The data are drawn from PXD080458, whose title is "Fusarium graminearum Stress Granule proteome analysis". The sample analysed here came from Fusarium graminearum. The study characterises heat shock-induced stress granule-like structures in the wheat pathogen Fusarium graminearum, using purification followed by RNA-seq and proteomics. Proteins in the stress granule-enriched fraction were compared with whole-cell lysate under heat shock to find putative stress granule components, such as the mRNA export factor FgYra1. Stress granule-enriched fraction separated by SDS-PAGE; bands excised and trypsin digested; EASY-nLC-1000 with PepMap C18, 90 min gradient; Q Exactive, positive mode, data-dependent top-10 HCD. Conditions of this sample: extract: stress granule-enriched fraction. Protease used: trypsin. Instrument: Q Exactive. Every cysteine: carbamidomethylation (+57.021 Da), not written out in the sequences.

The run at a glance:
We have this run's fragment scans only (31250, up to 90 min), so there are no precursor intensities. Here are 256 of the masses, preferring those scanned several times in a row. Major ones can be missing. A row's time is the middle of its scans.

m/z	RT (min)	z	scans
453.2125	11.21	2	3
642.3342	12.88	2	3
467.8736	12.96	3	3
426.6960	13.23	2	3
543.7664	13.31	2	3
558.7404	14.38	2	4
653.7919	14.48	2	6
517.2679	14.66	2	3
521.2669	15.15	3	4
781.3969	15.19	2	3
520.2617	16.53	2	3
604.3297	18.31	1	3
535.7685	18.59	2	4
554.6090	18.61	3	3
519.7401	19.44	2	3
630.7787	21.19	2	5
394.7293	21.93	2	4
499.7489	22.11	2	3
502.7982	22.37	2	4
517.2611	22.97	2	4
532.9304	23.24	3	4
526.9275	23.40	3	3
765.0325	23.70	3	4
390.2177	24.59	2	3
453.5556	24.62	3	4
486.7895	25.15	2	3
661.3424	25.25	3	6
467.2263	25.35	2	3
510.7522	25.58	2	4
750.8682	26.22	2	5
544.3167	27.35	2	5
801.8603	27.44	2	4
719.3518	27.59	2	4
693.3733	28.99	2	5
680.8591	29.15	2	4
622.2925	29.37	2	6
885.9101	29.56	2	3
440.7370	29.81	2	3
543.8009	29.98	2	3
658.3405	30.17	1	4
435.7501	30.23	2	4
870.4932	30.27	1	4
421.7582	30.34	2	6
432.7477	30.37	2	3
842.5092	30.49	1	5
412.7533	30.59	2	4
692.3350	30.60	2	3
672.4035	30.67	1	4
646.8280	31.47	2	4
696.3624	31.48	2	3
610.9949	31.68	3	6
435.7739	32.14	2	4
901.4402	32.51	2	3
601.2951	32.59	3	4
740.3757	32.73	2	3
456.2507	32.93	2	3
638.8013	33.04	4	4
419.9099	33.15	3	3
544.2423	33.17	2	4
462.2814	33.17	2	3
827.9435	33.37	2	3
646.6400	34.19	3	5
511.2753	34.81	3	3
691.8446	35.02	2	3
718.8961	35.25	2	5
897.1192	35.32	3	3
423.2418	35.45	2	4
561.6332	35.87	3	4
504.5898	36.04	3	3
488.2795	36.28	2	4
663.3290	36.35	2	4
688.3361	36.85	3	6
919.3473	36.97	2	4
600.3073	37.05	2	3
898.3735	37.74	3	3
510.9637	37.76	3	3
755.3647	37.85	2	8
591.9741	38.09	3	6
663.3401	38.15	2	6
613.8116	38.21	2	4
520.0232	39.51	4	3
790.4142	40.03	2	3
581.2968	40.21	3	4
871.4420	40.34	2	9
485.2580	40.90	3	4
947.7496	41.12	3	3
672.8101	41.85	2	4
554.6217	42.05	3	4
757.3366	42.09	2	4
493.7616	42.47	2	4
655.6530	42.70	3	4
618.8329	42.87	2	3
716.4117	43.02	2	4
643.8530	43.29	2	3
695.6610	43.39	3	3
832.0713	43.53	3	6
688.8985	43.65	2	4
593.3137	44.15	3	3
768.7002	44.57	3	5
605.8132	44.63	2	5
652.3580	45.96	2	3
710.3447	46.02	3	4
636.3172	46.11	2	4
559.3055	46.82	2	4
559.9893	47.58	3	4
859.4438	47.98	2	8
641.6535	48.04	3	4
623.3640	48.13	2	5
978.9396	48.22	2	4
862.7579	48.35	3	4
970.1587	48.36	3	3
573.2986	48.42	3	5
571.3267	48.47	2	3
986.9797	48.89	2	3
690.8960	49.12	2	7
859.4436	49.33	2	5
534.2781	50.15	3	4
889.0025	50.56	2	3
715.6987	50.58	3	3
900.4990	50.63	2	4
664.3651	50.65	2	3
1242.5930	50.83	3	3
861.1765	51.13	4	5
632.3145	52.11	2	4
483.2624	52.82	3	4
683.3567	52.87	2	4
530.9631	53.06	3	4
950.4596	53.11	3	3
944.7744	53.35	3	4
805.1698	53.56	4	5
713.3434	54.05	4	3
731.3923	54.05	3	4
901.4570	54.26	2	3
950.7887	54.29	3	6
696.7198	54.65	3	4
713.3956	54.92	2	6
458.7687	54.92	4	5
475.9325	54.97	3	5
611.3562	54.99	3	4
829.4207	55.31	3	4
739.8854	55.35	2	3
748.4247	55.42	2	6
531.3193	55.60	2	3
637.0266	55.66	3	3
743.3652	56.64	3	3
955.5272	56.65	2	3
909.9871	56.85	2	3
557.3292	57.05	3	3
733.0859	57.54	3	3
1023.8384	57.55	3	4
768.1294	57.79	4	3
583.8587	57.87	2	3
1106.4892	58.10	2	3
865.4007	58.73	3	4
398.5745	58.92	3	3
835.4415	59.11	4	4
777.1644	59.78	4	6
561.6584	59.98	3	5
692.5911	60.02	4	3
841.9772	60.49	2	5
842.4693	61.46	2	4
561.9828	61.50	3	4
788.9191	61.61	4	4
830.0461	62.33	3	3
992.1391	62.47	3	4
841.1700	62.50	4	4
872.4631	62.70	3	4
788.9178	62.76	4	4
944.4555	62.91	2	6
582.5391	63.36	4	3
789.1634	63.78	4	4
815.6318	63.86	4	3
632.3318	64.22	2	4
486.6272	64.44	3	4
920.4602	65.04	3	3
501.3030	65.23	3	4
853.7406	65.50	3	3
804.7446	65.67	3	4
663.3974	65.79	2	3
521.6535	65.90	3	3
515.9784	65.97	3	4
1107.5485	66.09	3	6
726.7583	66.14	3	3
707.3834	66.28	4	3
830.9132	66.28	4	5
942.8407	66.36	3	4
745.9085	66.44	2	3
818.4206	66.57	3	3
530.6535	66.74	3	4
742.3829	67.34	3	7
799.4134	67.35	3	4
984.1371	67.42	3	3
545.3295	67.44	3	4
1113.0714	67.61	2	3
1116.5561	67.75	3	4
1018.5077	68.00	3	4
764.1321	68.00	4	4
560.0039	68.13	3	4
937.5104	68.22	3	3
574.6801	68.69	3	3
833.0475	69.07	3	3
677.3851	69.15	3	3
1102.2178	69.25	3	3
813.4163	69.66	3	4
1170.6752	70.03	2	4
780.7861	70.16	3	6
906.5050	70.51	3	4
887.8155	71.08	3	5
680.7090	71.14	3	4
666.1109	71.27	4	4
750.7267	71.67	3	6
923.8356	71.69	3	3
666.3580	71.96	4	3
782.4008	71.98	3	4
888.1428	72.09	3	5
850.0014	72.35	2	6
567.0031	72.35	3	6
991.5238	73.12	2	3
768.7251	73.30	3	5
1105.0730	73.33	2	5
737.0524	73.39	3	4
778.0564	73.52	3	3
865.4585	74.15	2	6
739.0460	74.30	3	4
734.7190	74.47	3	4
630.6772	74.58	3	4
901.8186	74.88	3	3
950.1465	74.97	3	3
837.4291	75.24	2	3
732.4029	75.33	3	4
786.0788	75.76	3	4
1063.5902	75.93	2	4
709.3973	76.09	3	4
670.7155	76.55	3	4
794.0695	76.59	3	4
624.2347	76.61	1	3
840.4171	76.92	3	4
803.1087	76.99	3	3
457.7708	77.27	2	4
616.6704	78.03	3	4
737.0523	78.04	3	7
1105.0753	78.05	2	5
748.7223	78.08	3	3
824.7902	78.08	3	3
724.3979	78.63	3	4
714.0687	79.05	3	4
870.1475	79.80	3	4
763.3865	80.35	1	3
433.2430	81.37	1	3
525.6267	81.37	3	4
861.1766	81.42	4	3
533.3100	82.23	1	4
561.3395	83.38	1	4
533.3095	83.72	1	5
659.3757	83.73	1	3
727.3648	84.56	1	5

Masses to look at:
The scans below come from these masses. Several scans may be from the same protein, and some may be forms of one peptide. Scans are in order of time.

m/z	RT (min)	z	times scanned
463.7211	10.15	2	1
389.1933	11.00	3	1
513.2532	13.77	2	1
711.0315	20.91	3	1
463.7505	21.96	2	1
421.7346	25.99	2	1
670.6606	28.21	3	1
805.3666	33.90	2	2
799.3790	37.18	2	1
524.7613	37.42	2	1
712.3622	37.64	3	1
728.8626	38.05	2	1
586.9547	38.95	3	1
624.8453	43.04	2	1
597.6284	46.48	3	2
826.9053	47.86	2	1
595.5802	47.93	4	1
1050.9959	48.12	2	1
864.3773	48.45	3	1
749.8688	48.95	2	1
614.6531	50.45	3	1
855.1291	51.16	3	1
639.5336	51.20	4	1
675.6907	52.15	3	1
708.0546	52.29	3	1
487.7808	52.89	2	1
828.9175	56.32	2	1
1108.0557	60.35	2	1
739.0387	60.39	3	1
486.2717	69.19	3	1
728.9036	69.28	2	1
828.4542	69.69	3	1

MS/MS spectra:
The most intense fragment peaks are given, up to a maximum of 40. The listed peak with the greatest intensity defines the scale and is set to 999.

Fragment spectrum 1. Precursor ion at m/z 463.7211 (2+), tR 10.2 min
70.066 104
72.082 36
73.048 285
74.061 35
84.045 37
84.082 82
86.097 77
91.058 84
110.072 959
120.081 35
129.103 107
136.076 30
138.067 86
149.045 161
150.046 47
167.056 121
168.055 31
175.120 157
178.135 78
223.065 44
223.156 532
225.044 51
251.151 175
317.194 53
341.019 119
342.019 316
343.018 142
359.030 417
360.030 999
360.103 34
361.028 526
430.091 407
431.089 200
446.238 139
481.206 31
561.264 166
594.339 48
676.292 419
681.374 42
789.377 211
Ions assigned: immonium H at 110.072 | a2 at 223.156 | y6 at 676.292 | y7 at 789.377 | b2 at 251.151 | y5 at 561.264 | y1 at 175.120 | y4 at 446.238 | immonium L/I at 86.097 | y3 at 317.194 | immonium E-H2O at 84.045 | int. DDE at 360.103 | b4 at 481.206
Top candidate: HIDDEAAR
How sure: confident, 99%
Other possibilities: none
Protein: Uncharacterized protein (FUG_LOCUS350148, A0A2H3FDD5, Gibberella zeae)

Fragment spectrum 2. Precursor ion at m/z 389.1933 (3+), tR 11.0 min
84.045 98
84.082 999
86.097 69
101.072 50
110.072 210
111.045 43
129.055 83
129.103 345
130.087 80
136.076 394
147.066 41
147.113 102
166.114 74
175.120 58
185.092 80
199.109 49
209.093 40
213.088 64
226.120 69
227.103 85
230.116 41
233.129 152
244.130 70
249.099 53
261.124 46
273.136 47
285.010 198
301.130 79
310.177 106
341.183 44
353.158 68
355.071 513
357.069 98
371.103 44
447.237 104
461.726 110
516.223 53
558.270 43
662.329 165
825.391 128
Ions assigned: immonium K-NH3 at 84.082 | immonium Y at 136.076 | y1-H2O at 129.103 | immonium H at 110.072 | y5 at 662.329 | y6 at 825.391 | y7++ at 461.726 | y2 at 310.177 | y3 at 447.237 | y1 at 147.113 | immonium Q-NH3 at 84.045 | b2-NH3 at 227.103 | y1-NH3 at 130.087 | b2 at 244.130 | b2-H2O at 226.120 | int. SQH at 353.158 | int. YSQH at 516.223 | immonium Q at 101.072 | b3 at 341.183 | y4-NH3 at 558.270
Top candidate: KDPYSQHYK
How sure: confident, 99%
Other possibilities: none
Protein: S-formylglutathione hydrolase (FUG_LOCUS103881, A0A4E9D4X9, Gibberella zeae)

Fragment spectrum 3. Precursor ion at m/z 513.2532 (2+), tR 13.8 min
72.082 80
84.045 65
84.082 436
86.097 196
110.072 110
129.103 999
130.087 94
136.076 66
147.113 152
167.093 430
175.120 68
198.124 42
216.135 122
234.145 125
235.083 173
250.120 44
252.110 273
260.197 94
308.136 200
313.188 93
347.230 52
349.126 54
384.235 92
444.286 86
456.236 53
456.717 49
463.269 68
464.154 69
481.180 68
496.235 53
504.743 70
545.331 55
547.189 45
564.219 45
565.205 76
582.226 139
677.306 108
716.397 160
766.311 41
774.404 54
Ions assigned: immonium K-NH3 at 84.082 | b2 at 252.110 | immonium L/I at 86.097 | b2-NH3 at 235.083 | b5 at 582.226 | immonium H at 110.072 | y2 at 260.197 | int. PSK at 313.188 | y4 at 444.286 | b5-NH3 at 565.205 | precursor-NH3++ at 504.743 | b4-NH3 at 464.154 | b4 at 481.180 | y5 at 545.331 | y7 at 774.404 | b3-NH3 at 349.126 | y8++ at 456.236 | y3 at 347.230 | b5-H2O at 564.219 | b7 at 766.311
Top candidate: NHNDTPSKL
How sure: confident, 99%
Other possibilities: none
Protein: Dehydrogenase FUB6 (FUG_LOCUS562310, A0A4U9F384, Gibberella zeae)

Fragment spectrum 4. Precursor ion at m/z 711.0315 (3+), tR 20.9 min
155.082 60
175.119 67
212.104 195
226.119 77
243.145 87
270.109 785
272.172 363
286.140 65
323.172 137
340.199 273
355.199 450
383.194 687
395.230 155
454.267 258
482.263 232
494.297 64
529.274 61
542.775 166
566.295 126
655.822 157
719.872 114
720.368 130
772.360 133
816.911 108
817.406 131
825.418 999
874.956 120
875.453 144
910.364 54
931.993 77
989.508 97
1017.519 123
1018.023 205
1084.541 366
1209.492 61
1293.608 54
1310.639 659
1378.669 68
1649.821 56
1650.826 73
Ions assigned: -
Top candidate: no peptide assigned

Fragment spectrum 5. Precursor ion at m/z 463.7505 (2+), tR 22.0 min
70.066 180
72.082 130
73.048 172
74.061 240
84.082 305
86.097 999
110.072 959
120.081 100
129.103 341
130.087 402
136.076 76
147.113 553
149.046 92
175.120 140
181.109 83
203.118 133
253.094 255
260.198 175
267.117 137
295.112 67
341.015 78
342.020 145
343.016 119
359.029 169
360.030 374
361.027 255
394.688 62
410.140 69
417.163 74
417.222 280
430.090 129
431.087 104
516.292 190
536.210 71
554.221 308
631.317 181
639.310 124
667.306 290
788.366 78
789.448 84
Ions assigned: immonium L/I at 86.097 | immonium H at 110.072 | y1 at 147.113 | y1-NH3 at 130.087 | y1-H2O at 129.103 | b5 at 554.221 | immonium K-NH3 at 84.082 | b6 at 667.306 | b2 at 253.094 | immonium T at 74.061 | y2 at 260.198 | a6 at 639.310 | int. DATE at 417.163 | b5-H2O at 536.210
Top candidate: HDATELIK
How sure: confident, 99%
Other possibilities: none
Protein: S-formylglutathione hydrolase (FUG_LOCUS103881, A0A4E9D4X9, Gibberella zeae)
Further peaks fit a co-eluting peptide: M[+15.9949]FDVGGQR (2+), giving y1 at 175.120 | b2 at 295.112 | b3 at 410.140 | y4 at 417.222 | y5 at 516.292 | y6 at 631.317

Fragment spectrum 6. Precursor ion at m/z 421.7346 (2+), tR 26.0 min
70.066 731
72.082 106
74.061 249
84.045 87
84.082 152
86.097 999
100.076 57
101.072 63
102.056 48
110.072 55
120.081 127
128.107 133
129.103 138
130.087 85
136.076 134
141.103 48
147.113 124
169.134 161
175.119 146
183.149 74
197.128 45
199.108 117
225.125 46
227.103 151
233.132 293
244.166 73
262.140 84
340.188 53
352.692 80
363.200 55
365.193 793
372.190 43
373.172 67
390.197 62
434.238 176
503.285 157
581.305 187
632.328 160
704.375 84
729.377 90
Ions assigned: immonium L/I at 86.097 | y6++ at 365.193 | immonium P at 70.066 | y5 at 632.328 | y4 at 503.285 | immonium K-NH3 at 84.082 | int. PE at 227.103 | y1-H2O at 129.103 | y1 at 147.113 | int. PE-CO at 199.108 | y6 at 729.377 | immonium E-H2O at 84.045 | y1-NH3 at 130.087 | y2 at 262.140 | a2 at 183.149 | y3-NH3 at 373.172 | immonium Q at 101.072 | y3 at 390.197 | b3 at 340.188 | immonium E at 102.056 | y3-H2O at 372.190
Top candidate: LPELQDK
How sure: confident, 99%
Other possibilities: none
Protein: Uncharacterized protein (FUG_LOCUS350148, A0A2H3FDD5, Gibberella zeae)

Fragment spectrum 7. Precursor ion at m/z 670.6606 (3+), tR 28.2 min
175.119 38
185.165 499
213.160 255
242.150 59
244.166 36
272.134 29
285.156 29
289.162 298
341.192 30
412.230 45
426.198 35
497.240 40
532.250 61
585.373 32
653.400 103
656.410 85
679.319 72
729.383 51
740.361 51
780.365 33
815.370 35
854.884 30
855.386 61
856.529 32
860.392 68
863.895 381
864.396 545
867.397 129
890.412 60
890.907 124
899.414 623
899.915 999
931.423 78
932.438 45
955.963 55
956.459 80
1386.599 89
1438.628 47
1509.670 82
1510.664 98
Ions assigned: y16++ isotope at 899.915 | y16++ at 899.414 | y15++ isotope at 864.396 | a2 at 185.165 | y15++ at 863.895 | y2 at 289.162 | b2 at 213.160 | y7 at 867.397 | y16-NH3++ at 890.907 | y12 at 1386.599 | y17++ isotope at 956.459 | y5 at 679.319 | y15-NH3++ at 855.386 | y4 at 532.250 | y16-H2O++ at 890.412 | y17++ at 955.963 | int. APSR at 412.230 | y1 at 175.119 | y14++ at 815.370 | y6 at 780.365 | y15-H2O++ at 854.884 | int. PSR at 341.192 | y2-NH3 at 272.134
Top candidate: VIAPSRPGYSDSTFQDNR
How sure: confident, 99%
Other possibilities: none
Protein: AB hydrolase-1 domain-containing protein (FUG_LOCUS114638, A0A2H3FM35, Gibberella zeae)

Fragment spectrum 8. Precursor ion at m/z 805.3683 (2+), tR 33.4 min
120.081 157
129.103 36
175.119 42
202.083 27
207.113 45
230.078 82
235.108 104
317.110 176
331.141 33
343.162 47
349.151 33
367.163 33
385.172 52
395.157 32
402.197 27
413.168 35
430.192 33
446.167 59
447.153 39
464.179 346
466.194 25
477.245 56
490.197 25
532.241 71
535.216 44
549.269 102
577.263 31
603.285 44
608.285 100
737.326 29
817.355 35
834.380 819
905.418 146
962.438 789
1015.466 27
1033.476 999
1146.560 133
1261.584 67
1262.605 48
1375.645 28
Ions assigned: y11 at 1033.476 | y8 at 834.380 | y10 at 962.438 | b4 at 464.179 | int. SND at 317.110 | immonium F at 120.081 | y9 at 905.418 | y12 at 1146.560 | b2 at 235.108 | a5 at 549.269 | y6 at 608.285 | int. ND at 230.078 | y13 at 1261.584 | b4-H2O at 446.167 | y5 at 477.245 | int. NDI at 343.162 | a2 at 207.113 | y1 at 175.119 | b4-NH3 at 447.153 | y8-NH3 at 817.355 | b3 at 349.151 | b3-H2O at 331.141 | int. SNDI at 430.192 | b5 at 577.263 | y7 at 737.326 | int. SN at 202.083 | y11-H2O at 1015.466
Top candidate: FSNDIAGAPEMGSTGR
How sure: confident, 99%
Other possibilities: none
Protein: NADH-ubiquinone oxidoreductase 78 kDa subunit, mitochondrial (FUG_LOCUS337007, A0A4V6J847, Gibberella zeae)

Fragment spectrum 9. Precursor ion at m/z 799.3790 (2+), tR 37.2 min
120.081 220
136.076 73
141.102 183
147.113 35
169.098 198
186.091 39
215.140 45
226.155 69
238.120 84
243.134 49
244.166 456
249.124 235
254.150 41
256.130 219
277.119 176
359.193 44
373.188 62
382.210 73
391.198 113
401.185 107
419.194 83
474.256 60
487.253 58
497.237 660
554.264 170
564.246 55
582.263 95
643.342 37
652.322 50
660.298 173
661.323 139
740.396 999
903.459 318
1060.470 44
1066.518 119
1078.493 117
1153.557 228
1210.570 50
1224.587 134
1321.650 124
Ions assigned: y7 at 740.396 | int. PGVQD at 497.237 | y2 at 244.166 | y8 at 903.459 | a2 at 249.124 | y10 at 1153.557 | immonium F at 120.081 | int. PAS at 256.130 | int. PA at 169.098 | int. PA-CO at 141.102 | b2 at 277.119 | y12++ at 661.323 | y11 at 1224.587 | y12 at 1321.650 | y9 at 1066.518 | int. PAS-H2O at 238.120 | int. PASY at 419.194 | immonium Y at 136.076 | int. PGVQ at 382.210 | y2-H2O at 226.155 | y4 at 487.253 | y12-H2O++ at 652.322 | y3 at 359.193 | int. PGV at 254.150 | y6 at 643.342 | y1 at 147.113
Top candidate: FEPASYYPGVQDPK
How sure: confident, 99%
Other possibilities: none
Protein: Dehydrogenase FUB6 (FUG_LOCUS562310, A0A4U9F384, Gibberella zeae)

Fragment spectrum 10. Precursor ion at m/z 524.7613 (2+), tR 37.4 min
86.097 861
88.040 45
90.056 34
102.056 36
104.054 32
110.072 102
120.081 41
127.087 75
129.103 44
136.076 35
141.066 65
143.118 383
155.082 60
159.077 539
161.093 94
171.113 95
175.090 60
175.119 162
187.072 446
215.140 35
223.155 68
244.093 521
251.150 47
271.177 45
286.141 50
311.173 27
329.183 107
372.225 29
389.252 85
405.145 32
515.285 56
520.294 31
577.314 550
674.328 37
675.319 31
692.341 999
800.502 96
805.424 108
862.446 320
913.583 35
Ions assigned: y6 at 692.341 | immonium L/I at 86.097 | y5 at 577.314 | a2 at 159.077 | b3 at 244.093 | b2 at 187.072 | int. GI-CO at 143.118 | y8 at 862.446 | y1 at 175.119 | y7 at 805.424 | int. GI at 171.113 | y3 at 389.252 | int. GID at 286.141 | y2-NH3 at 271.177 | a1 at 88.040 | y6-H2O at 674.328 | int. TL at 215.140 | immonium M at 104.054 | int. DGMT at 405.145 | y4 at 520.294 | y6-NH3 at 675.319 | y3-NH3 at 372.225
Top candidate: DAGIDGMTLR
How sure: fairly confident, 90%
Other possibilities: none
Protein: S-formylglutathione hydrolase (FUG_LOCUS103881, A0A4E9D4X9, Gibberella zeae)

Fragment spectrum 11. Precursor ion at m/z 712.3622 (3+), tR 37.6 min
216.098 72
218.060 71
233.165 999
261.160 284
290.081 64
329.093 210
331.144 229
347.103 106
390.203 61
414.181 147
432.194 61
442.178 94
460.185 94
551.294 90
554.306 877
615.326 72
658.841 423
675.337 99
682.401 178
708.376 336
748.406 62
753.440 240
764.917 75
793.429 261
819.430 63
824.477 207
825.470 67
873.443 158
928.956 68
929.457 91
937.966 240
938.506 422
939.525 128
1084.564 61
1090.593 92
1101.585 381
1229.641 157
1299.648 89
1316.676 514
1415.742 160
Ions assigned: a2 at 233.165 | y5 at 554.306 | y12 at 1316.676 | y12++ at 658.841 | y10 at 1101.585 | y13++ at 708.376 | b2 at 261.160 | y15++ at 793.429 | y17++ at 937.966 | y7 at 753.440 | int. CGL at 331.144 | int. ECG-H2O at 329.093 | y8 at 824.477 | y6 at 682.401 | y13 at 1415.742 | y16++ at 873.443 | y11 at 1229.641 | int. ECG at 347.103 | int. IECG at 460.185 | y17-NH3++ at 929.457 | y10++ at 551.294 | y12-NH3 at 1299.648 | y14++ at 764.917 | int. SQ at 216.098 | y11++ at 615.326 | int. CG at 218.060 | y17-H2O++ at 928.956 | int. EC at 290.081 | b3 at 390.203 | y10-NH3 at 1084.564
Top candidate: FIECGLVSQYNAAKPQGPR
How sure: confident, 99%
Other possibilities: none
Protein: Dehydrogenase FUB6 (FUG_LOCUS562310, A0A4U9F384, Gibberella zeae)

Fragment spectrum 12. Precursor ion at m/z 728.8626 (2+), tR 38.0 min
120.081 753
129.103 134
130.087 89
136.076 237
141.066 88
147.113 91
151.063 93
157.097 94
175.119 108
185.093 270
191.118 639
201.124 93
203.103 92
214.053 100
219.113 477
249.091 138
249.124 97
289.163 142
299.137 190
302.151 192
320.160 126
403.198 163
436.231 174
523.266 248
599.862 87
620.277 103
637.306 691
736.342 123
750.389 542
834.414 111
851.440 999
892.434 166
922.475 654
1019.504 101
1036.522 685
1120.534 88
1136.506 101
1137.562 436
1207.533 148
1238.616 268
Ions assigned: y8 at 851.440 | immonium F at 120.081 | y6 at 637.306 | y10 at 1036.522 | y9 at 922.475 | a2 at 191.118 | y7 at 750.389 | b2 at 219.113 | y11 at 1137.562 | int. TT-H2O at 185.093 | y12 at 1238.616 | y5 at 523.266 | b3-H2O at 302.151 | y4 at 436.231 | b4-H2O at 403.198 | y3 at 289.163 | b3 at 320.160 | y8-NH3 at 834.414 | y1 at 175.119 | y6-NH3 at 620.277 | int. FT at 249.124 | int. TT at 203.103 | y11-NH3 at 1120.534
Top candidate: AFTTNATINSFGGR
How sure: confident, 99%
Other possibilities: none
Protein: S-formylglutathione hydrolase (FUG_LOCUS103881, A0A4E9D4X9, Gibberella zeae)

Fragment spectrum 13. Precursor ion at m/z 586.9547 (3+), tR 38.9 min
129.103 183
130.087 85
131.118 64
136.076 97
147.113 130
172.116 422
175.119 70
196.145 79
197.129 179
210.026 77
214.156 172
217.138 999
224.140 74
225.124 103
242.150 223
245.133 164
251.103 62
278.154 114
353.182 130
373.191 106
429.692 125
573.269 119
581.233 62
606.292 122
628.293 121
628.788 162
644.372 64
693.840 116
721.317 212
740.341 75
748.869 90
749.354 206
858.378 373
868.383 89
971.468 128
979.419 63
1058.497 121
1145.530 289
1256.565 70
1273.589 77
Ions assigned: a2 at 217.138 | y7 at 858.378 | y10 at 1145.530 | int. IQ at 242.150 | y6 at 721.317 | y13-NH3++ at 749.354 | y1-H2O at 129.103 | int. IQ-CO at 214.156 | b2 at 245.133 | y11-NH3++ at 628.788 | y1 at 147.113 | y8 at 971.468 | y7++ at 429.692 | y5 at 606.292 | y9 at 1058.497 | y11-H2O++ at 628.293 | y10++ at 573.269 | y12++ at 693.840 | y2 at 278.154 | b3 at 373.191 | y13-H2O++ at 748.869 | y1-NH3 at 130.087 | y11 at 1273.589 | y11-NH3 at 1256.565
Top candidate: MIQLQSSIHDAEQMK
How sure: confident, 99%
Other possibilities: none
Protein: Uncharacterized protein (FUG_LOCUS350148, A0A2H3FDD5, Gibberella zeae)

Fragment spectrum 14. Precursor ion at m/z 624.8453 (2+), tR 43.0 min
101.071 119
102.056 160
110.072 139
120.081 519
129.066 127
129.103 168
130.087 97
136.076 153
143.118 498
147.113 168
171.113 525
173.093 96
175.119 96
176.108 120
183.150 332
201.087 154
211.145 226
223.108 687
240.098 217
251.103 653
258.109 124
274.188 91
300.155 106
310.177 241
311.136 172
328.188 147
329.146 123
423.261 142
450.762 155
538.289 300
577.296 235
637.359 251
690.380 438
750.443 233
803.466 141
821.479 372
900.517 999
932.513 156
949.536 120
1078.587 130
Ions assigned: b2 at 171.113 | a2 at 143.118 | y7 at 821.479 | y4 at 538.289 | y5 at 637.359 | y2 at 310.177 | y6 at 750.443 | int. AEQ-H2O at 311.136 | y1-H2O at 129.103 | y1 at 147.113 | immonium E at 102.056 | y8-NH3 at 932.513 | immonium Y at 136.076 | int. LVD at 328.188 | y3 at 423.261 | y7-H2O at 803.466 | y9 at 1078.587 | int. AEQ at 329.146 | y8 at 949.536 | immonium Q at 101.071 | b3 at 300.155 | y1-NH3 at 130.087
Top candidate: VAEQALVDLYK
How sure: confident, 99%
Other possibilities: none
Protein: Dehydrogenase FUB6 (FUG_LOCUS562310, A0A4U9F384, Gibberella zeae)

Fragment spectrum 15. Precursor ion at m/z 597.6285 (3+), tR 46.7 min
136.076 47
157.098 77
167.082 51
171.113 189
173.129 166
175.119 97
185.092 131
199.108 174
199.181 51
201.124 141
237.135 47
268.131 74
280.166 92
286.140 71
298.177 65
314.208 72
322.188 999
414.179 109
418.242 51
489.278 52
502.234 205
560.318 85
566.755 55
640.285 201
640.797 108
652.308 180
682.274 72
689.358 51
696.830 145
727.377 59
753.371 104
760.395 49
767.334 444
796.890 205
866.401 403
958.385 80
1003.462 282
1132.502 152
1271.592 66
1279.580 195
Ions assigned: y11++ at 640.285 | y11 at 1279.580 | y12++ at 696.830 | b2 at 185.092 | y13++ at 753.371 | y1 at 175.119 | a2 at 157.098 | b3-H2O at 268.131 | b3 at 286.140 | b2-H2O at 167.082
Top candidate: [+42.0106]-AATLLLEGGCLCESVR
How sure: doubtful, 30%
Other possibilities: none
Protein: CENP-V/GFA domain-containing protein (FUG_LOCUS211597, A0A2H3GD11, Gibberella zeae), if the peptide is right

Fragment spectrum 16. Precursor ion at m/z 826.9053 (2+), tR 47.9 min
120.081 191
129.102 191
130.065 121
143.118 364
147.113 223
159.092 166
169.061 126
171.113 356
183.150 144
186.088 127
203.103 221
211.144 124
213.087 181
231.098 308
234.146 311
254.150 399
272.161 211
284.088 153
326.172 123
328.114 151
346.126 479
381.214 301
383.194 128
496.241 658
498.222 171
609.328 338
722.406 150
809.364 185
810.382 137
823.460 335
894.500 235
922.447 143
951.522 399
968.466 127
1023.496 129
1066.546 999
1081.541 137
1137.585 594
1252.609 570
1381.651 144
Ions assigned: -
Top candidate: no confident match

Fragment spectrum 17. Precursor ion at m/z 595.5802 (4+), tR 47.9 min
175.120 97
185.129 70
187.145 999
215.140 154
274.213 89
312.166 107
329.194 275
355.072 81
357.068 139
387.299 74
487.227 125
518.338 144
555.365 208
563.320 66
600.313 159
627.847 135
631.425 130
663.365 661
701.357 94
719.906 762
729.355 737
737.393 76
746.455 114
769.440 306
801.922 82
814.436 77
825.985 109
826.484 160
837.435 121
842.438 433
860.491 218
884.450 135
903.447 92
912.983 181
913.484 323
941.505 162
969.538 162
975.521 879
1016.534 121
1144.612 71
Ions assigned: y13++ at 719.906 | b6 at 729.355 | y12++ at 663.365 | b7 at 842.438 | b16++ isotope at 913.484 | y14++ at 769.440 | y3 at 329.194 | y5 at 555.365 | b16++ at 912.983 | y9 at 969.538 | b8 at 941.505 | y15++ isotope at 826.484 | b5 at 600.313 | b11++ at 627.847 | b4 at 487.227 | y15++ at 825.985 | y3-NH3 at 312.166 | y1 at 175.120 | a6 at 701.357 | int. LA at 185.129 | b10++ at 563.320
Top candidate: TRDNLEIVLAERPTTDIIPGR
How sure: confident, 99%
Other possibilities: none
Protein: Dehydrogenase FUB6 (FUG_LOCUS562310, A0A4U9F384, Gibberella zeae)

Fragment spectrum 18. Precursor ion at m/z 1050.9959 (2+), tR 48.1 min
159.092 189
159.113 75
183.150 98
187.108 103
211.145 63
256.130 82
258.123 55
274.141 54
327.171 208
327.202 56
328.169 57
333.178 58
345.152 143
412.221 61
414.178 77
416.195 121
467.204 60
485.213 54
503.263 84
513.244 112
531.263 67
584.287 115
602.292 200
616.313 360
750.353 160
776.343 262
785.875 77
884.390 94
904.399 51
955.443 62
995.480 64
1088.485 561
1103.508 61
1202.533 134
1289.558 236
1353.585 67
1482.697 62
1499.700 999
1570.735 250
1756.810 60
Ions assigned: y13 at 1499.700 | y9 at 1088.485 | y5 at 616.313 | y6 at 776.343 | y14 at 1570.735 | y11 at 1289.558 | b4-H2O at 327.171 | b6 at 602.292 | immonium W at 159.092 | y13++ at 750.353 | y10 at 1202.533 | int. SAWA at 416.195 | b6-H2O at 584.287 | b5-H2O at 513.244 | b2 at 187.108 | int. PI-CO at 183.150 | a5 at 503.263 | b3-H2O at 256.130 | y14++ at 785.875 | a2 at 159.113 | b5 at 531.263 | int. PI at 211.145 | int. PISN at 412.221 | y15 at 1756.810 | y3 at 333.178 | int. AW at 258.123 | b3 at 274.141 | y7 at 904.399
Top candidate: SVSAWAPISNPSQCPWGEK
How sure: confident, 99%
Other possibilities: none
Protein: S-formylglutathione hydrolase (FUG_LOCUS103881, A0A4E9D4X9, Gibberella zeae)

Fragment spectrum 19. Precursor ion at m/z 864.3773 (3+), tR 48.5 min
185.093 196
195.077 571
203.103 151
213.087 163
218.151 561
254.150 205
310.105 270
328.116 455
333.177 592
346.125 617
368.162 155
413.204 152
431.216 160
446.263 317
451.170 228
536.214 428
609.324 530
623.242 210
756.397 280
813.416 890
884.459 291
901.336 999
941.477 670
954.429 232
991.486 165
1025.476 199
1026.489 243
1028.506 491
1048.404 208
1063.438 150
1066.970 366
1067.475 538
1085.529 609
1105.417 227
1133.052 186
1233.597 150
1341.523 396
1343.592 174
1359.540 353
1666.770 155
Ions assigned: y7 at 813.416 | y9 at 941.477 | b3 at 346.125 | y11 at 1085.529 | y3 at 333.177 | y2 at 218.151 | y20++ isotope at 1067.475 | y5 at 609.324 | y10 at 1028.506 | b3-H2O at 328.116 | int. PGEHD at 536.214 | b12-H2O at 1341.523 | y20++ at 1066.970 | b12 at 1359.540 | y4 at 446.263 | y8 at 884.459 | y6 at 756.397 | int. PGEHDS at 623.242 | b2-H2O at 213.087 | int. GFY at 368.162 | a2 at 203.103 | b10-H2O at 1063.438
Top candidate: ETDLPGEHDSYDFGSGAGFYIDAK
How sure: confident, 99%
Other possibilities: none
Protein: S-formylglutathione hydrolase (FUG_LOCUS103881, A0A4E9D4X9, Gibberella zeae)

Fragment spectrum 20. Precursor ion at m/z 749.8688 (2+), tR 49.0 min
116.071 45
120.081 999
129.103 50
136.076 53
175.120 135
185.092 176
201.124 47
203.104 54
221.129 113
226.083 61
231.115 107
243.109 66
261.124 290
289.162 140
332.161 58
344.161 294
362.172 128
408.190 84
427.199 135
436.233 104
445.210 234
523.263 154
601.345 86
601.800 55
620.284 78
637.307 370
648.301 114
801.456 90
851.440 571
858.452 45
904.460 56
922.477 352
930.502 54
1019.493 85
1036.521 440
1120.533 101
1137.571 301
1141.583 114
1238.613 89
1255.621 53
Against scan 12, this peptide measures about 42.01 Da heavier. The peaks in common include that scan's y4, y5, y6, y8, y9, y10, y11 and y12. Moved by the same mass: that scan's b2 to 261.124, b3 to 362.172.
Ions assigned: immonium F at 120.081 | y8 at 851.440 | y10 at 1036.521 | y6 at 637.307 | y9 at 922.477 | y11 at 1137.571 | b3-H2O at 344.161 | b2 at 261.124 | b4-H2O at 445.210 | int. TT-H2O at 185.092 | y5 at 523.263 | y3 at 289.162 | y1 at 175.120 | b3 at 362.172 | b6 at 648.301 | y4 at 436.233 | y11-NH3 at 1120.533 | y12 at 1238.613 | y10-NH3 at 1019.493 | y6-NH3 at 620.284 | y9-H2O at 904.460 | int. TT at 203.104
Top candidate: [+42.0106]-AFTTNATINSFGGR
How sure: confident, 99%
Other possibilities: none
Protein: S-formylglutathione hydrolase (FUG_LOCUS103881, A0A4E9D4X9, Gibberella zeae)

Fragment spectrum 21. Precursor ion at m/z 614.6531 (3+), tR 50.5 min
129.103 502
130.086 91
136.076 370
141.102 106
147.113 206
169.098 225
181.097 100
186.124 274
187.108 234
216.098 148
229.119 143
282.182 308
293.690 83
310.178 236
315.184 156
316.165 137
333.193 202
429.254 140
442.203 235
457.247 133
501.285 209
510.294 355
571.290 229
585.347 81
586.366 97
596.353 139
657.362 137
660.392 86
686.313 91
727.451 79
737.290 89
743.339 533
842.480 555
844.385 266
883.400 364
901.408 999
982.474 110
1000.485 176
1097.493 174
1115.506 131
Ions assigned: y8 at 901.408 | b8 at 842.480 | y6 at 743.339 | y1-H2O at 129.103 | immonium Y at 136.076 | y8-H2O at 883.400 | int. PALID at 510.294 | int. PAL at 282.182 | b2 at 186.124 | y7 at 844.385 | y2 at 310.178 | y8-H2O++ at 442.203 | y4 at 571.290 | b2-NH3 at 169.098 | b5 at 501.285 | y1 at 147.113 | b3 at 333.193 | y9 at 1000.485 | y10-H2O at 1097.493 | b3-H2O at 315.184 | int. GTG at 216.098 | int. ID at 229.119 | int. FPAL at 429.254 | b6-H2O at 596.353 | b3-NH3 at 316.165 | y3 at 457.247 | y10 at 1115.506 | y9-H2O at 982.474 | y5 at 686.313 | y1-NH3 at 130.086 | b7 at 727.451
Top candidate: GKFPALIDVGTGDNFYK
How sure: confident, 99%
Other possibilities: none
Protein: S-formylglutathione hydrolase (FUG_LOCUS103881, A0A4E9D4X9, Gibberella zeae)

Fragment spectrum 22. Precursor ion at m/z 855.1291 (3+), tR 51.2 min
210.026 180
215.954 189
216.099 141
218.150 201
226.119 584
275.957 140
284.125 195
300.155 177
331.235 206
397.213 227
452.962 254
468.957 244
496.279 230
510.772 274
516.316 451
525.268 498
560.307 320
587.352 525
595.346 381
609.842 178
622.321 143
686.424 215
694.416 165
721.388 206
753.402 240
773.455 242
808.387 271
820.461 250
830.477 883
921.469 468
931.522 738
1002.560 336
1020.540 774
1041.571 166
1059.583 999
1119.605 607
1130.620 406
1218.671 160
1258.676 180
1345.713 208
Ions assigned: y12 at 1059.583 | y9 at 830.477 | b10 at 1020.540 | y10 at 931.522 | b11 at 1119.605 | int. PQ at 226.119 | y6 at 587.352 | b5 at 525.268 | b9 at 921.469 | y5 at 516.316 | y13 at 1130.620 | int. PGELVV at 595.346 | y11 at 1002.560 | b8 at 808.387 | y8 at 773.455 | int. PGELV at 496.279 | b4 at 397.213 | y7 at 686.424 | y16 at 1345.713 | y3 at 331.235 | y2 at 218.150 | int. ADP at 284.125 | y15 at 1258.676 | b3 at 300.155 | y12-H2O at 1041.571 | b12 at 1218.671 | b6 at 622.321 | int. SGA at 216.099
Top candidate: IADPQPGELVVVSGAAGATGSVAGQIAK
How sure: confident, 99%
Other possibilities: none
Protein: Dehydrogenase FUB6 (FUG_LOCUS562310, A0A4U9F384, Gibberella zeae)

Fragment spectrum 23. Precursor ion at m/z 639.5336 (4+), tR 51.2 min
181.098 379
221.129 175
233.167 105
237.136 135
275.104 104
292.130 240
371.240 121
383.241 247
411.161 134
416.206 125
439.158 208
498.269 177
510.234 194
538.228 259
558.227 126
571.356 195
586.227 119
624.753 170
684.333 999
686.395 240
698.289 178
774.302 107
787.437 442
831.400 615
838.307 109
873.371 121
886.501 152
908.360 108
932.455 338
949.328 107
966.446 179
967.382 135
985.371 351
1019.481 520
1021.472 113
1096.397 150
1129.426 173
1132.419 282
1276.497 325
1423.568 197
Ions assigned: y6 at 684.333 | y7 at 831.400 | y9 at 1019.481 | y8 at 932.455 | b10 at 1276.497 | y3 at 383.241 | b2 at 292.130 | int. GEDH at 439.158 | b11 at 1423.568 | y4 at 498.269 | b9 at 1129.426 | int. HV at 237.136 | y7++ at 416.206 | b8-NH3 at 949.328 | b2-NH3 at 275.104
Top candidate: YQDGYDHSYFFISTFGEDHVK
How sure: confident, 99%
Other possibilities: none
Protein: S-formylglutathione hydrolase (FUG_LOCUS103881, A0A4E9D4X9, Gibberella zeae)

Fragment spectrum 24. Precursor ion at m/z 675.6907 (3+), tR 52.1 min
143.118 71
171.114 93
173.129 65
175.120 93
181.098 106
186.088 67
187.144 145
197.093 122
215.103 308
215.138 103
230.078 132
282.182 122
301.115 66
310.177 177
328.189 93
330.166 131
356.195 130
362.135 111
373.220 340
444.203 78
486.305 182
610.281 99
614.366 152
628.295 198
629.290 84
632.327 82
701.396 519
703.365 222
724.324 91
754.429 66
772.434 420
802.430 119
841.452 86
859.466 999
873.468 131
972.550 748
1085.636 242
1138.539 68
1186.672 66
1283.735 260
Ions assigned: y8 at 859.466 | y9 at 972.550 | y6 at 701.396 | y7 at 772.434 | y3 at 373.220 | b2 at 215.103 | y12 at 1283.735 | y10 at 1085.636 | b6 at 628.295 | y4 at 486.305 | b3-H2O at 310.177 | y5 at 614.366 | int. TL-CO at 187.144 | int. DN at 230.078 | int. TLD at 330.166 | y3-NH3 at 356.195 | b2-H2O at 197.093 | int. TL at 215.138 | b6-H2O at 610.281 | y1 at 175.120 | b3 at 328.189 | b7-H2O at 724.324 | y8-H2O at 841.452 | int. NA at 186.088 | y7-H2O at 754.429 | int. DNA at 301.115
Top candidate: [+42.0106]-ATLDNANPTILSASQLPTR
How sure: confident, 99%
Other possibilities: none
Protein: Uncharacterized protein (FUG_LOCUS89505, A0A2H3GMZ2, Gibberella zeae)
Further peaks fit a co-eluting peptide: DTYLFGGVNDAAVAEAEGVK (3+), giving y6 at 632.327 | y7 at 703.365 | y8 at 802.430 | y9 at 873.468

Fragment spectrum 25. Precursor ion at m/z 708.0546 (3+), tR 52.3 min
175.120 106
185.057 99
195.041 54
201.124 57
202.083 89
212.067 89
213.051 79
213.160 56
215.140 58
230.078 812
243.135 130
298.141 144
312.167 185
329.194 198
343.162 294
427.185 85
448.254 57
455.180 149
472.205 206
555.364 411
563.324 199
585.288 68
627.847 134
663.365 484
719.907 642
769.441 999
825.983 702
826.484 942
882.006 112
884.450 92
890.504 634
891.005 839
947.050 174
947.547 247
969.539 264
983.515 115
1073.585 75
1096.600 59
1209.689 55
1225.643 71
Against scan 17, the neutral mass is about 257.15 Da lighter. The peaks in common include scan 17's y1, y3, y5, y9, y12++, y13++, y14++ and y15++. Shifted by that mass: scan 17's b4 to 230.078 (b2 here), b5 to 343.162 (b3 here), b6 to 472.205 (b4 here), b7 to 585.288 (b5 here).
Ions assigned: y14++ at 769.441 | y15++ isotope at 826.484 | y16++ isotope at 891.005 | b2 at 230.078 | y15++ at 825.983 | y13++ at 719.907 | y16++ at 890.504 | y12++ at 663.365 | y5 at 555.364 | b3 at 343.162 | y9 at 969.539 | y17++ isotope at 947.547 | b4 at 472.205 | y10++ at 563.324 | y3 at 329.194 | y3-NH3 at 312.167 | y17++ at 947.050 | b4-NH3 at 455.180 | y11++ at 627.847 | int. LE at 243.135 | y1 at 175.120 | a2 at 202.083 | b2-H2O at 212.067 | b2-NH3 at 213.051 | b5 at 585.288 | int. LE-CO at 215.140 | int. IV at 213.160
Top candidate: DNLEIVLAERPTTDIIPGR
How sure: confident, 99%
Other possibilities: none
Protein: Dehydrogenase FUB6 (FUG_LOCUS562310, A0A4U9F384, Gibberella zeae)

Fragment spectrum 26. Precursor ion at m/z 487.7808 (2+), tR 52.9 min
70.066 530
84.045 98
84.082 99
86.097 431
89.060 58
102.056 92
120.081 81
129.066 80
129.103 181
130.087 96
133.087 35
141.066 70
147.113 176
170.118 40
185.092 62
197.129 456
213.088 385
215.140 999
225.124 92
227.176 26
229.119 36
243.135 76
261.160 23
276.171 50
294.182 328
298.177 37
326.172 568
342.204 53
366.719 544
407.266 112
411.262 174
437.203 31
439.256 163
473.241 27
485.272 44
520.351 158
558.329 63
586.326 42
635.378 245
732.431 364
Ions assigned: a2 at 215.140 | int. LPD at 326.172 | y6++ at 366.719 | immonium P at 70.066 | immonium L/I at 86.097 | int. PD at 213.088 | y6 at 732.431 | y2 at 294.182 | y5 at 635.378 | y1-H2O at 129.103 | y1 at 147.113 | int. LPDL at 439.256 | y4 at 520.351 | y3 at 407.266 | immonium K-NH3 at 84.082 | immonium E-H2O at 84.045 | y1-NH3 at 130.087 | b2-H2O at 225.124 | a1 at 102.056 | immonium F at 120.081 | b2 at 243.135 | int. PD-CO at 185.092 | int. DLI at 342.204 | y2-H2O at 276.171 | int. PDLIF at 586.326 | int. DL at 229.119 | b4-H2O at 437.203 | int. LI at 227.176 | int. IF at 261.160
Top candidate: ELPDLIFK
How sure: confident, 99%
Other possibilities: none
Protein: S-formylglutathione hydrolase (FUG_LOCUS103881, A0A4E9D4X9, Gibberella zeae)

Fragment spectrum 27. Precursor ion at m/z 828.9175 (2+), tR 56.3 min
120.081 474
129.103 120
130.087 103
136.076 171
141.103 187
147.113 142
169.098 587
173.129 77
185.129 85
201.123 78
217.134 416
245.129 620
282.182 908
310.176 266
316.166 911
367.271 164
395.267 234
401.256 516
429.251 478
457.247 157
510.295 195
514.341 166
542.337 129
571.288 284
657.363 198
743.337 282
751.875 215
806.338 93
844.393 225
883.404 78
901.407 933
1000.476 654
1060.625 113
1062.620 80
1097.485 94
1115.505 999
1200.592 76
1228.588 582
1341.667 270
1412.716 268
Compared with scan 21, the neutral mass is about 185.12 Da lighter. Recurring here: that scan's y2, y3, y4, y6, y7, y8, y9 and y10. Moved by the same mass: that scan's b5 to 316.166 (b3 here), b7 to 542.337 (b5 here), b8 to 657.363 (b6 here).
Ions assigned: y10 at 1115.505 | y8 at 901.407 | b3 at 316.166 | int. PAL at 282.182 | y9 at 1000.476 | b2 at 245.129 | int. PA at 169.098 | y11 at 1228.588 | a4 at 401.256 | b4 at 429.251 | immonium F at 120.081 | a2 at 217.134 | y4 at 571.288 | y6 at 743.337 | y12 at 1341.667 | y13 at 1412.716 | y2 at 310.176 | int. PALI at 395.267 | y7 at 844.393 | b6 at 657.363 | int. PALID at 510.295 | int. PA-CO at 141.103 | immonium Y at 136.076 | a5 at 514.341 | y3 at 457.247 | y1 at 147.113 | b5 at 542.337 | y1-H2O at 129.103 | y1-NH3 at 130.087 | y10-H2O at 1097.485 | int. AL at 185.129 | y8-H2O at 883.404 | b12 at 1200.592
Top candidate: FPALIDVGTGDNFYK
How sure: confident, 99%
Other possibilities: none
Protein: S-formylglutathione hydrolase (FUG_LOCUS103881, A0A4E9D4X9, Gibberella zeae)

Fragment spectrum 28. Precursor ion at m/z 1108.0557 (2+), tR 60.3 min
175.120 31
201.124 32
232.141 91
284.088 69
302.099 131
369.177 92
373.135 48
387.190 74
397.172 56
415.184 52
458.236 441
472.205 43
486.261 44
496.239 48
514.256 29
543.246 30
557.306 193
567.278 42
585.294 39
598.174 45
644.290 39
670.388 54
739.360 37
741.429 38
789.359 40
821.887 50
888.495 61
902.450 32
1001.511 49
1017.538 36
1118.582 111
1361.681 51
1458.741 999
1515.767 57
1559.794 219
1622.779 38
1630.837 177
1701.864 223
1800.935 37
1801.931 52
Ions assigned: y13 at 1458.741 | y4 at 458.236 | y16 at 1701.864 | y14 at 1559.794 | y5 at 557.306 | y15 at 1630.837 | b3 at 302.099 | y10 at 1118.582 | y2 at 232.141 | a4 at 387.190 | b3-H2O at 284.088 | y8 at 888.495 | b4-H2O at 397.172 | y6 at 670.388 | y17 isotope at 1801.931 | b4 at 415.184 | y12 at 1361.681 | b5-H2O at 496.239 | b6-H2O at 567.278 | b6 at 585.294 | y7 at 741.429 | b8-H2O at 739.360 | y17 at 1800.935 | y9 at 1017.538 | y1 at 175.120 | b5 at 514.256
Top candidate: EGDIVAATPGWTEFAIVPEGR
How sure: confident, 99%
Other possibilities: none
Protein: Dehydrogenase FUB6 (FUG_LOCUS562310, A0A4U9F384, Gibberella zeae)

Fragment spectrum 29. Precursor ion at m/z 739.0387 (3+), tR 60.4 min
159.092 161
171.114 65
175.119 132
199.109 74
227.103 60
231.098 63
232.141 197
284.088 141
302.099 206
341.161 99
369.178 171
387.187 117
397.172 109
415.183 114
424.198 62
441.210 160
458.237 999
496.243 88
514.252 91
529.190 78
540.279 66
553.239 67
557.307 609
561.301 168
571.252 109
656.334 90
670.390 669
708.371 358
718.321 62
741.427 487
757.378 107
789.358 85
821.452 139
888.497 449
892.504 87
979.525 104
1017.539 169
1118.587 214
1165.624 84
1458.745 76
The same neutral mass as scan 28, at another charge and at about the same time. The peaks in common include that scan's y4, y5, y6, y7, y8, y9, y10 and y13.
Ions assigned: y4 at 458.237 | y6 at 670.390 | y5 at 557.307 | y7 at 741.427 | y8 at 888.497 | y10 at 1118.587 | b3 at 302.099 | y2 at 232.141 | y9 at 1017.539 | immonium W at 159.092 | y4-NH3 at 441.210 | b3-H2O at 284.088 | y1 at 175.119 | a4 at 387.187 | b4 at 415.183 | b4-H2O at 397.172 | int. PGWTE at 571.252 | b8 at 757.378 | int. PGW at 341.161 | b5 at 514.252 | b5-H2O at 496.243 | y13 at 1458.745 | int. TP at 199.109 | y5-NH3 at 540.279 | int. VA at 171.114 | int. TE at 231.098 | int. PGWTEF at 718.321 | int. PE at 227.103
Top candidate: EGDIVAATPGWTEFAIVPEGR
How sure: confident, 99%
Other possibilities: none
Protein: Dehydrogenase FUB6 (FUG_LOCUS562310, A0A4U9F384, Gibberella zeae)

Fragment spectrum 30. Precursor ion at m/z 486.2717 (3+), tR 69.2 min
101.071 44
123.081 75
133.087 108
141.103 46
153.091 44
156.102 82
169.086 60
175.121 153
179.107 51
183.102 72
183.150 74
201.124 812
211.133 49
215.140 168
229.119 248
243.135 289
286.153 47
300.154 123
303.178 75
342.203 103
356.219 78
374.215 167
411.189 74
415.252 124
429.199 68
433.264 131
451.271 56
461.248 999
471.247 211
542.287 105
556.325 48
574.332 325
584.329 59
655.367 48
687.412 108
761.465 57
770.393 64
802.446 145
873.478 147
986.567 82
Ions assigned: y4 at 461.248 | a2 at 201.124 | y5 at 574.332 | int. LE at 243.135 | b2 at 229.119 | b4 at 471.247 | int. LE-CO at 215.140 | y3 at 374.215 | y1 at 175.121 | y8 at 873.478 | y7 at 802.446 | int. LAD at 300.154 | y6 at 687.412 | b3 at 342.203 | y9 at 986.567 | int. ILE at 356.219 | y2 at 303.178 | int. ELAD at 429.199 | b7 at 770.393 | b5 at 584.329 | y5-H2O at 556.325 | b6 at 655.367 | y2-NH3 at 286.153 | immonium Q at 101.071
Top candidate: DILELADLLSAQR
How sure: confident, 99%
Other possibilities: none
Protein: AB hydrolase-1 domain-containing protein (FUG_LOCUS114638, A0A2H3FM35, Gibberella zeae)

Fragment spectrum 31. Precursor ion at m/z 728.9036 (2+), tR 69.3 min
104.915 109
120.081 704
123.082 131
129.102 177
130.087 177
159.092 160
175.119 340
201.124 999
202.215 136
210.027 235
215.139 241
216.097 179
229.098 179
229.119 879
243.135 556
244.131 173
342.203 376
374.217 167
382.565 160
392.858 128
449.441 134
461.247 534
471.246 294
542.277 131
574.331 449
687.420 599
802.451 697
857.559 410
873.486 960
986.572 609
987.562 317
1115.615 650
Same neutral mass as scan 30, at another charge and at about the same time. Recurring here: that scan's y1, y3, y4, y5, y6, y7, y8 and y9.
Ions assigned: a2 at 201.124 | y8 at 873.486 | b2 at 229.119 | y7 at 802.451 | y10 at 1115.615 | y9 at 986.572 | y6 at 687.420 | int. LE at 243.135 | y4 at 461.247 | y5 at 574.331 | b3 at 342.203 | y1 at 175.119 | b4 at 471.246 | int. LE-CO at 215.139 | y3 at 374.217
Top candidate: DILELADLLSAQR
How sure: confident, 99%
Other possibilities: none
Protein: AB hydrolase-1 domain-containing protein (FUG_LOCUS114638, A0A2H3FM35, Gibberella zeae)

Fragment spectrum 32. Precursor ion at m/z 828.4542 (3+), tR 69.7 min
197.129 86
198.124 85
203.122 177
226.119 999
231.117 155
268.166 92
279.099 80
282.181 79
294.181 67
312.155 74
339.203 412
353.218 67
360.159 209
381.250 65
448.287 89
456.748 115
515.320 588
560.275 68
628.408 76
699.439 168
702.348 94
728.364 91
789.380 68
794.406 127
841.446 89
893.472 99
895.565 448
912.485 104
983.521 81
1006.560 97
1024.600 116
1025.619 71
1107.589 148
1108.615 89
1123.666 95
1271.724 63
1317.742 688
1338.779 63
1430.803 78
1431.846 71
Ions assigned: y5 at 515.320 | y9 at 895.565 | b3 at 360.159 | a2 at 203.122 | y7 at 699.439 | b2 at 231.117 | y10 at 1024.600 | b9 at 912.485 | y11 at 1123.666 | int. PVA at 268.166 | b7 at 728.364 | b8 at 841.446 | y9++ at 448.287 | b10 at 983.521 | int. PAL at 282.181 | y6 at 628.408 | b5 at 560.275 | int. PALA at 353.218 | int. PVAL at 381.250
Top candidate: MVEISPALAAYDVVEPVALPALSK
How sure: confident, 99%
Other possibilities: none
Protein: NADH-ubiquinone oxidoreductase 78 kDa subunit, mitochondrial (FUG_LOCUS337007, A0A4V6J847, Gibberella zeae)

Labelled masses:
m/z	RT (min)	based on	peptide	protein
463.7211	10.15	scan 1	HIDDEAAR	Uncharacterized protein (A0A2H3FDD5)
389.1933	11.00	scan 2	KDPYSQHYK	S-formylglutathione hydrolase (A0A4E9D4X9)
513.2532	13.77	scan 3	NHNDTPSKL	Dehydrogenase FUB6 (A0A4U9F384)
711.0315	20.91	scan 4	unknown	-
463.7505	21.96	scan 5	HDATELIK	S-formylglutathione hydrolase (A0A4E9D4X9)
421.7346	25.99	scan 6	LPELQDK	Uncharacterized protein (A0A2H3FDD5)
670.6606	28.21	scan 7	VIAPSRPGYSDSTFQDNR	AB hydrolase-1 domain-containing protein (A0A2H3FM35)
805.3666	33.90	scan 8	FSNDIAGAPEMGSTGR	NADH-ubiquinone oxidoreductase 78 kDa subunit, mitochondrial (A0A4V6J847)
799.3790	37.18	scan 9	FEPASYYPGVQDPK	Dehydrogenase FUB6 (A0A4U9F384)
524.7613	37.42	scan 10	DAGIDGMTLR	S-formylglutathione hydrolase (A0A4E9D4X9)
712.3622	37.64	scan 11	FIECGLVSQYNAAKPQGPR	Dehydrogenase FUB6 (A0A4U9F384)
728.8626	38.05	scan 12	AFTTNATINSFGGR	S-formylglutathione hydrolase (A0A4E9D4X9)
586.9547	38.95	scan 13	MIQLQSSIHDAEQMK	Uncharacterized protein (A0A2H3FDD5)
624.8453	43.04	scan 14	VAEQALVDLYK	Dehydrogenase FUB6 (A0A4U9F384)
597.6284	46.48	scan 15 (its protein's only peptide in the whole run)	[+42.0106]-AATLLLEGGCLCESVR (only a guess)	CENP-V/GFA domain-containing protein (A0A2H3GD11), if the peptide is right (rests on one peptide)
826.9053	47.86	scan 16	unknown	-
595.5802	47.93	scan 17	TRDNLEIVLAERPTTDIIPGR	Dehydrogenase FUB6 (A0A4U9F384)
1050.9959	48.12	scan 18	SVSAWAPISNPSQCPWGEK	S-formylglutathione hydrolase (A0A4E9D4X9)
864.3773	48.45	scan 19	ETDLPGEHDSYDFGSGAGFYIDAK	S-formylglutathione hydrolase (A0A4E9D4X9)
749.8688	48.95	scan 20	[+42.0106]-AFTTNATINSFGGR	S-formylglutathione hydrolase (A0A4E9D4X9)
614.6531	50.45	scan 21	GKFPALIDVGTGDNFYK	S-formylglutathione hydrolase (A0A4E9D4X9)
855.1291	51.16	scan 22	IADPQPGELVVVSGAAGATGSVAGQIAK	Dehydrogenase FUB6 (A0A4U9F384)
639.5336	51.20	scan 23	YQDGYDHSYFFISTFGEDHVK	S-formylglutathione hydrolase (A0A4E9D4X9)
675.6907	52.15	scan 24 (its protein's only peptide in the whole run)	[+42.0106]-ATLDNANPTILSASQLPTR	Uncharacterized protein (A0A2H3GMZ2) (rests on one peptide)
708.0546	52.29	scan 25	DNLEIVLAERPTTDIIPGR	Dehydrogenase FUB6 (A0A4U9F384)
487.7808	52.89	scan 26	ELPDLIFK	S-formylglutathione hydrolase (A0A4E9D4X9)
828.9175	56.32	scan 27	FPALIDVGTGDNFYK	S-formylglutathione hydrolase (A0A4E9D4X9)
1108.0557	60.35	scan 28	EGDIVAATPGWTEFAIVPEGR	Dehydrogenase FUB6 (A0A4U9F384)
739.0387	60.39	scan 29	EGDIVAATPGWTEFAIVPEGR	Dehydrogenase FUB6 (A0A4U9F384)
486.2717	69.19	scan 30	DILELADLLSAQR	AB hydrolase-1 domain-containing protein (A0A2H3FM35)
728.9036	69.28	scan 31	DILELADLLSAQR	AB hydrolase-1 domain-containing protein (A0A2H3FM35)
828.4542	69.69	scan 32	MVEISPALAAYDVVEPVALPALSK	NADH-ubiquinone oxidoreductase 78 kDa subunit, mitochondrial (A0A4V6J847)

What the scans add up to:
- Scans 1, 6 and 13: 3 peptides of Uncharacterized protein (FUG_LOCUS350148, A0A2H3FDD5, Gibberella zeae). These scans cover residues 144-158, 167-174 and 211-217 of its 305 residues.
- Scans 2, 5, 10, 12, 18, 19, 20, 21, 23, 26 and 27: 10 peptides of S-formylglutathione hydrolase (FUG_LOCUS103881, A0A4E9D4X9, Gibberella zeae). These scans cover residues 124-137, 210-242, 250-257, 292-310, 326-333, 337-353 and 368-398 of its 407 residues.
- Scans 3, 9, 11, 14, 17, 22, 25, 28 and 29: 8 peptides of Dehydrogenase FUB6 (FUG_LOCUS562310, A0A4U9F384, Gibberella zeae). These scans cover residues 2-22, 93-127, 147-174, 247-265, 318-328 and 341-349 of its 349 residues.
- Scans 7, 30 and 31: 2 peptides of AB hydrolase-1 domain-containing protein (FUG_LOCUS114638, A0A2H3FM35, Gibberella zeae). These scans cover residues 59-76 and 84-96 of its 304 residues.
- Scans 8 and 32: 2 peptides of NADH-ubiquinone oxidoreductase 78 kDa subunit, mitochondrial (FUG_LOCUS337007, A0A4V6J847, Gibberella zeae). These scans cover residues 189-204 and 648-671 of its 742 residues.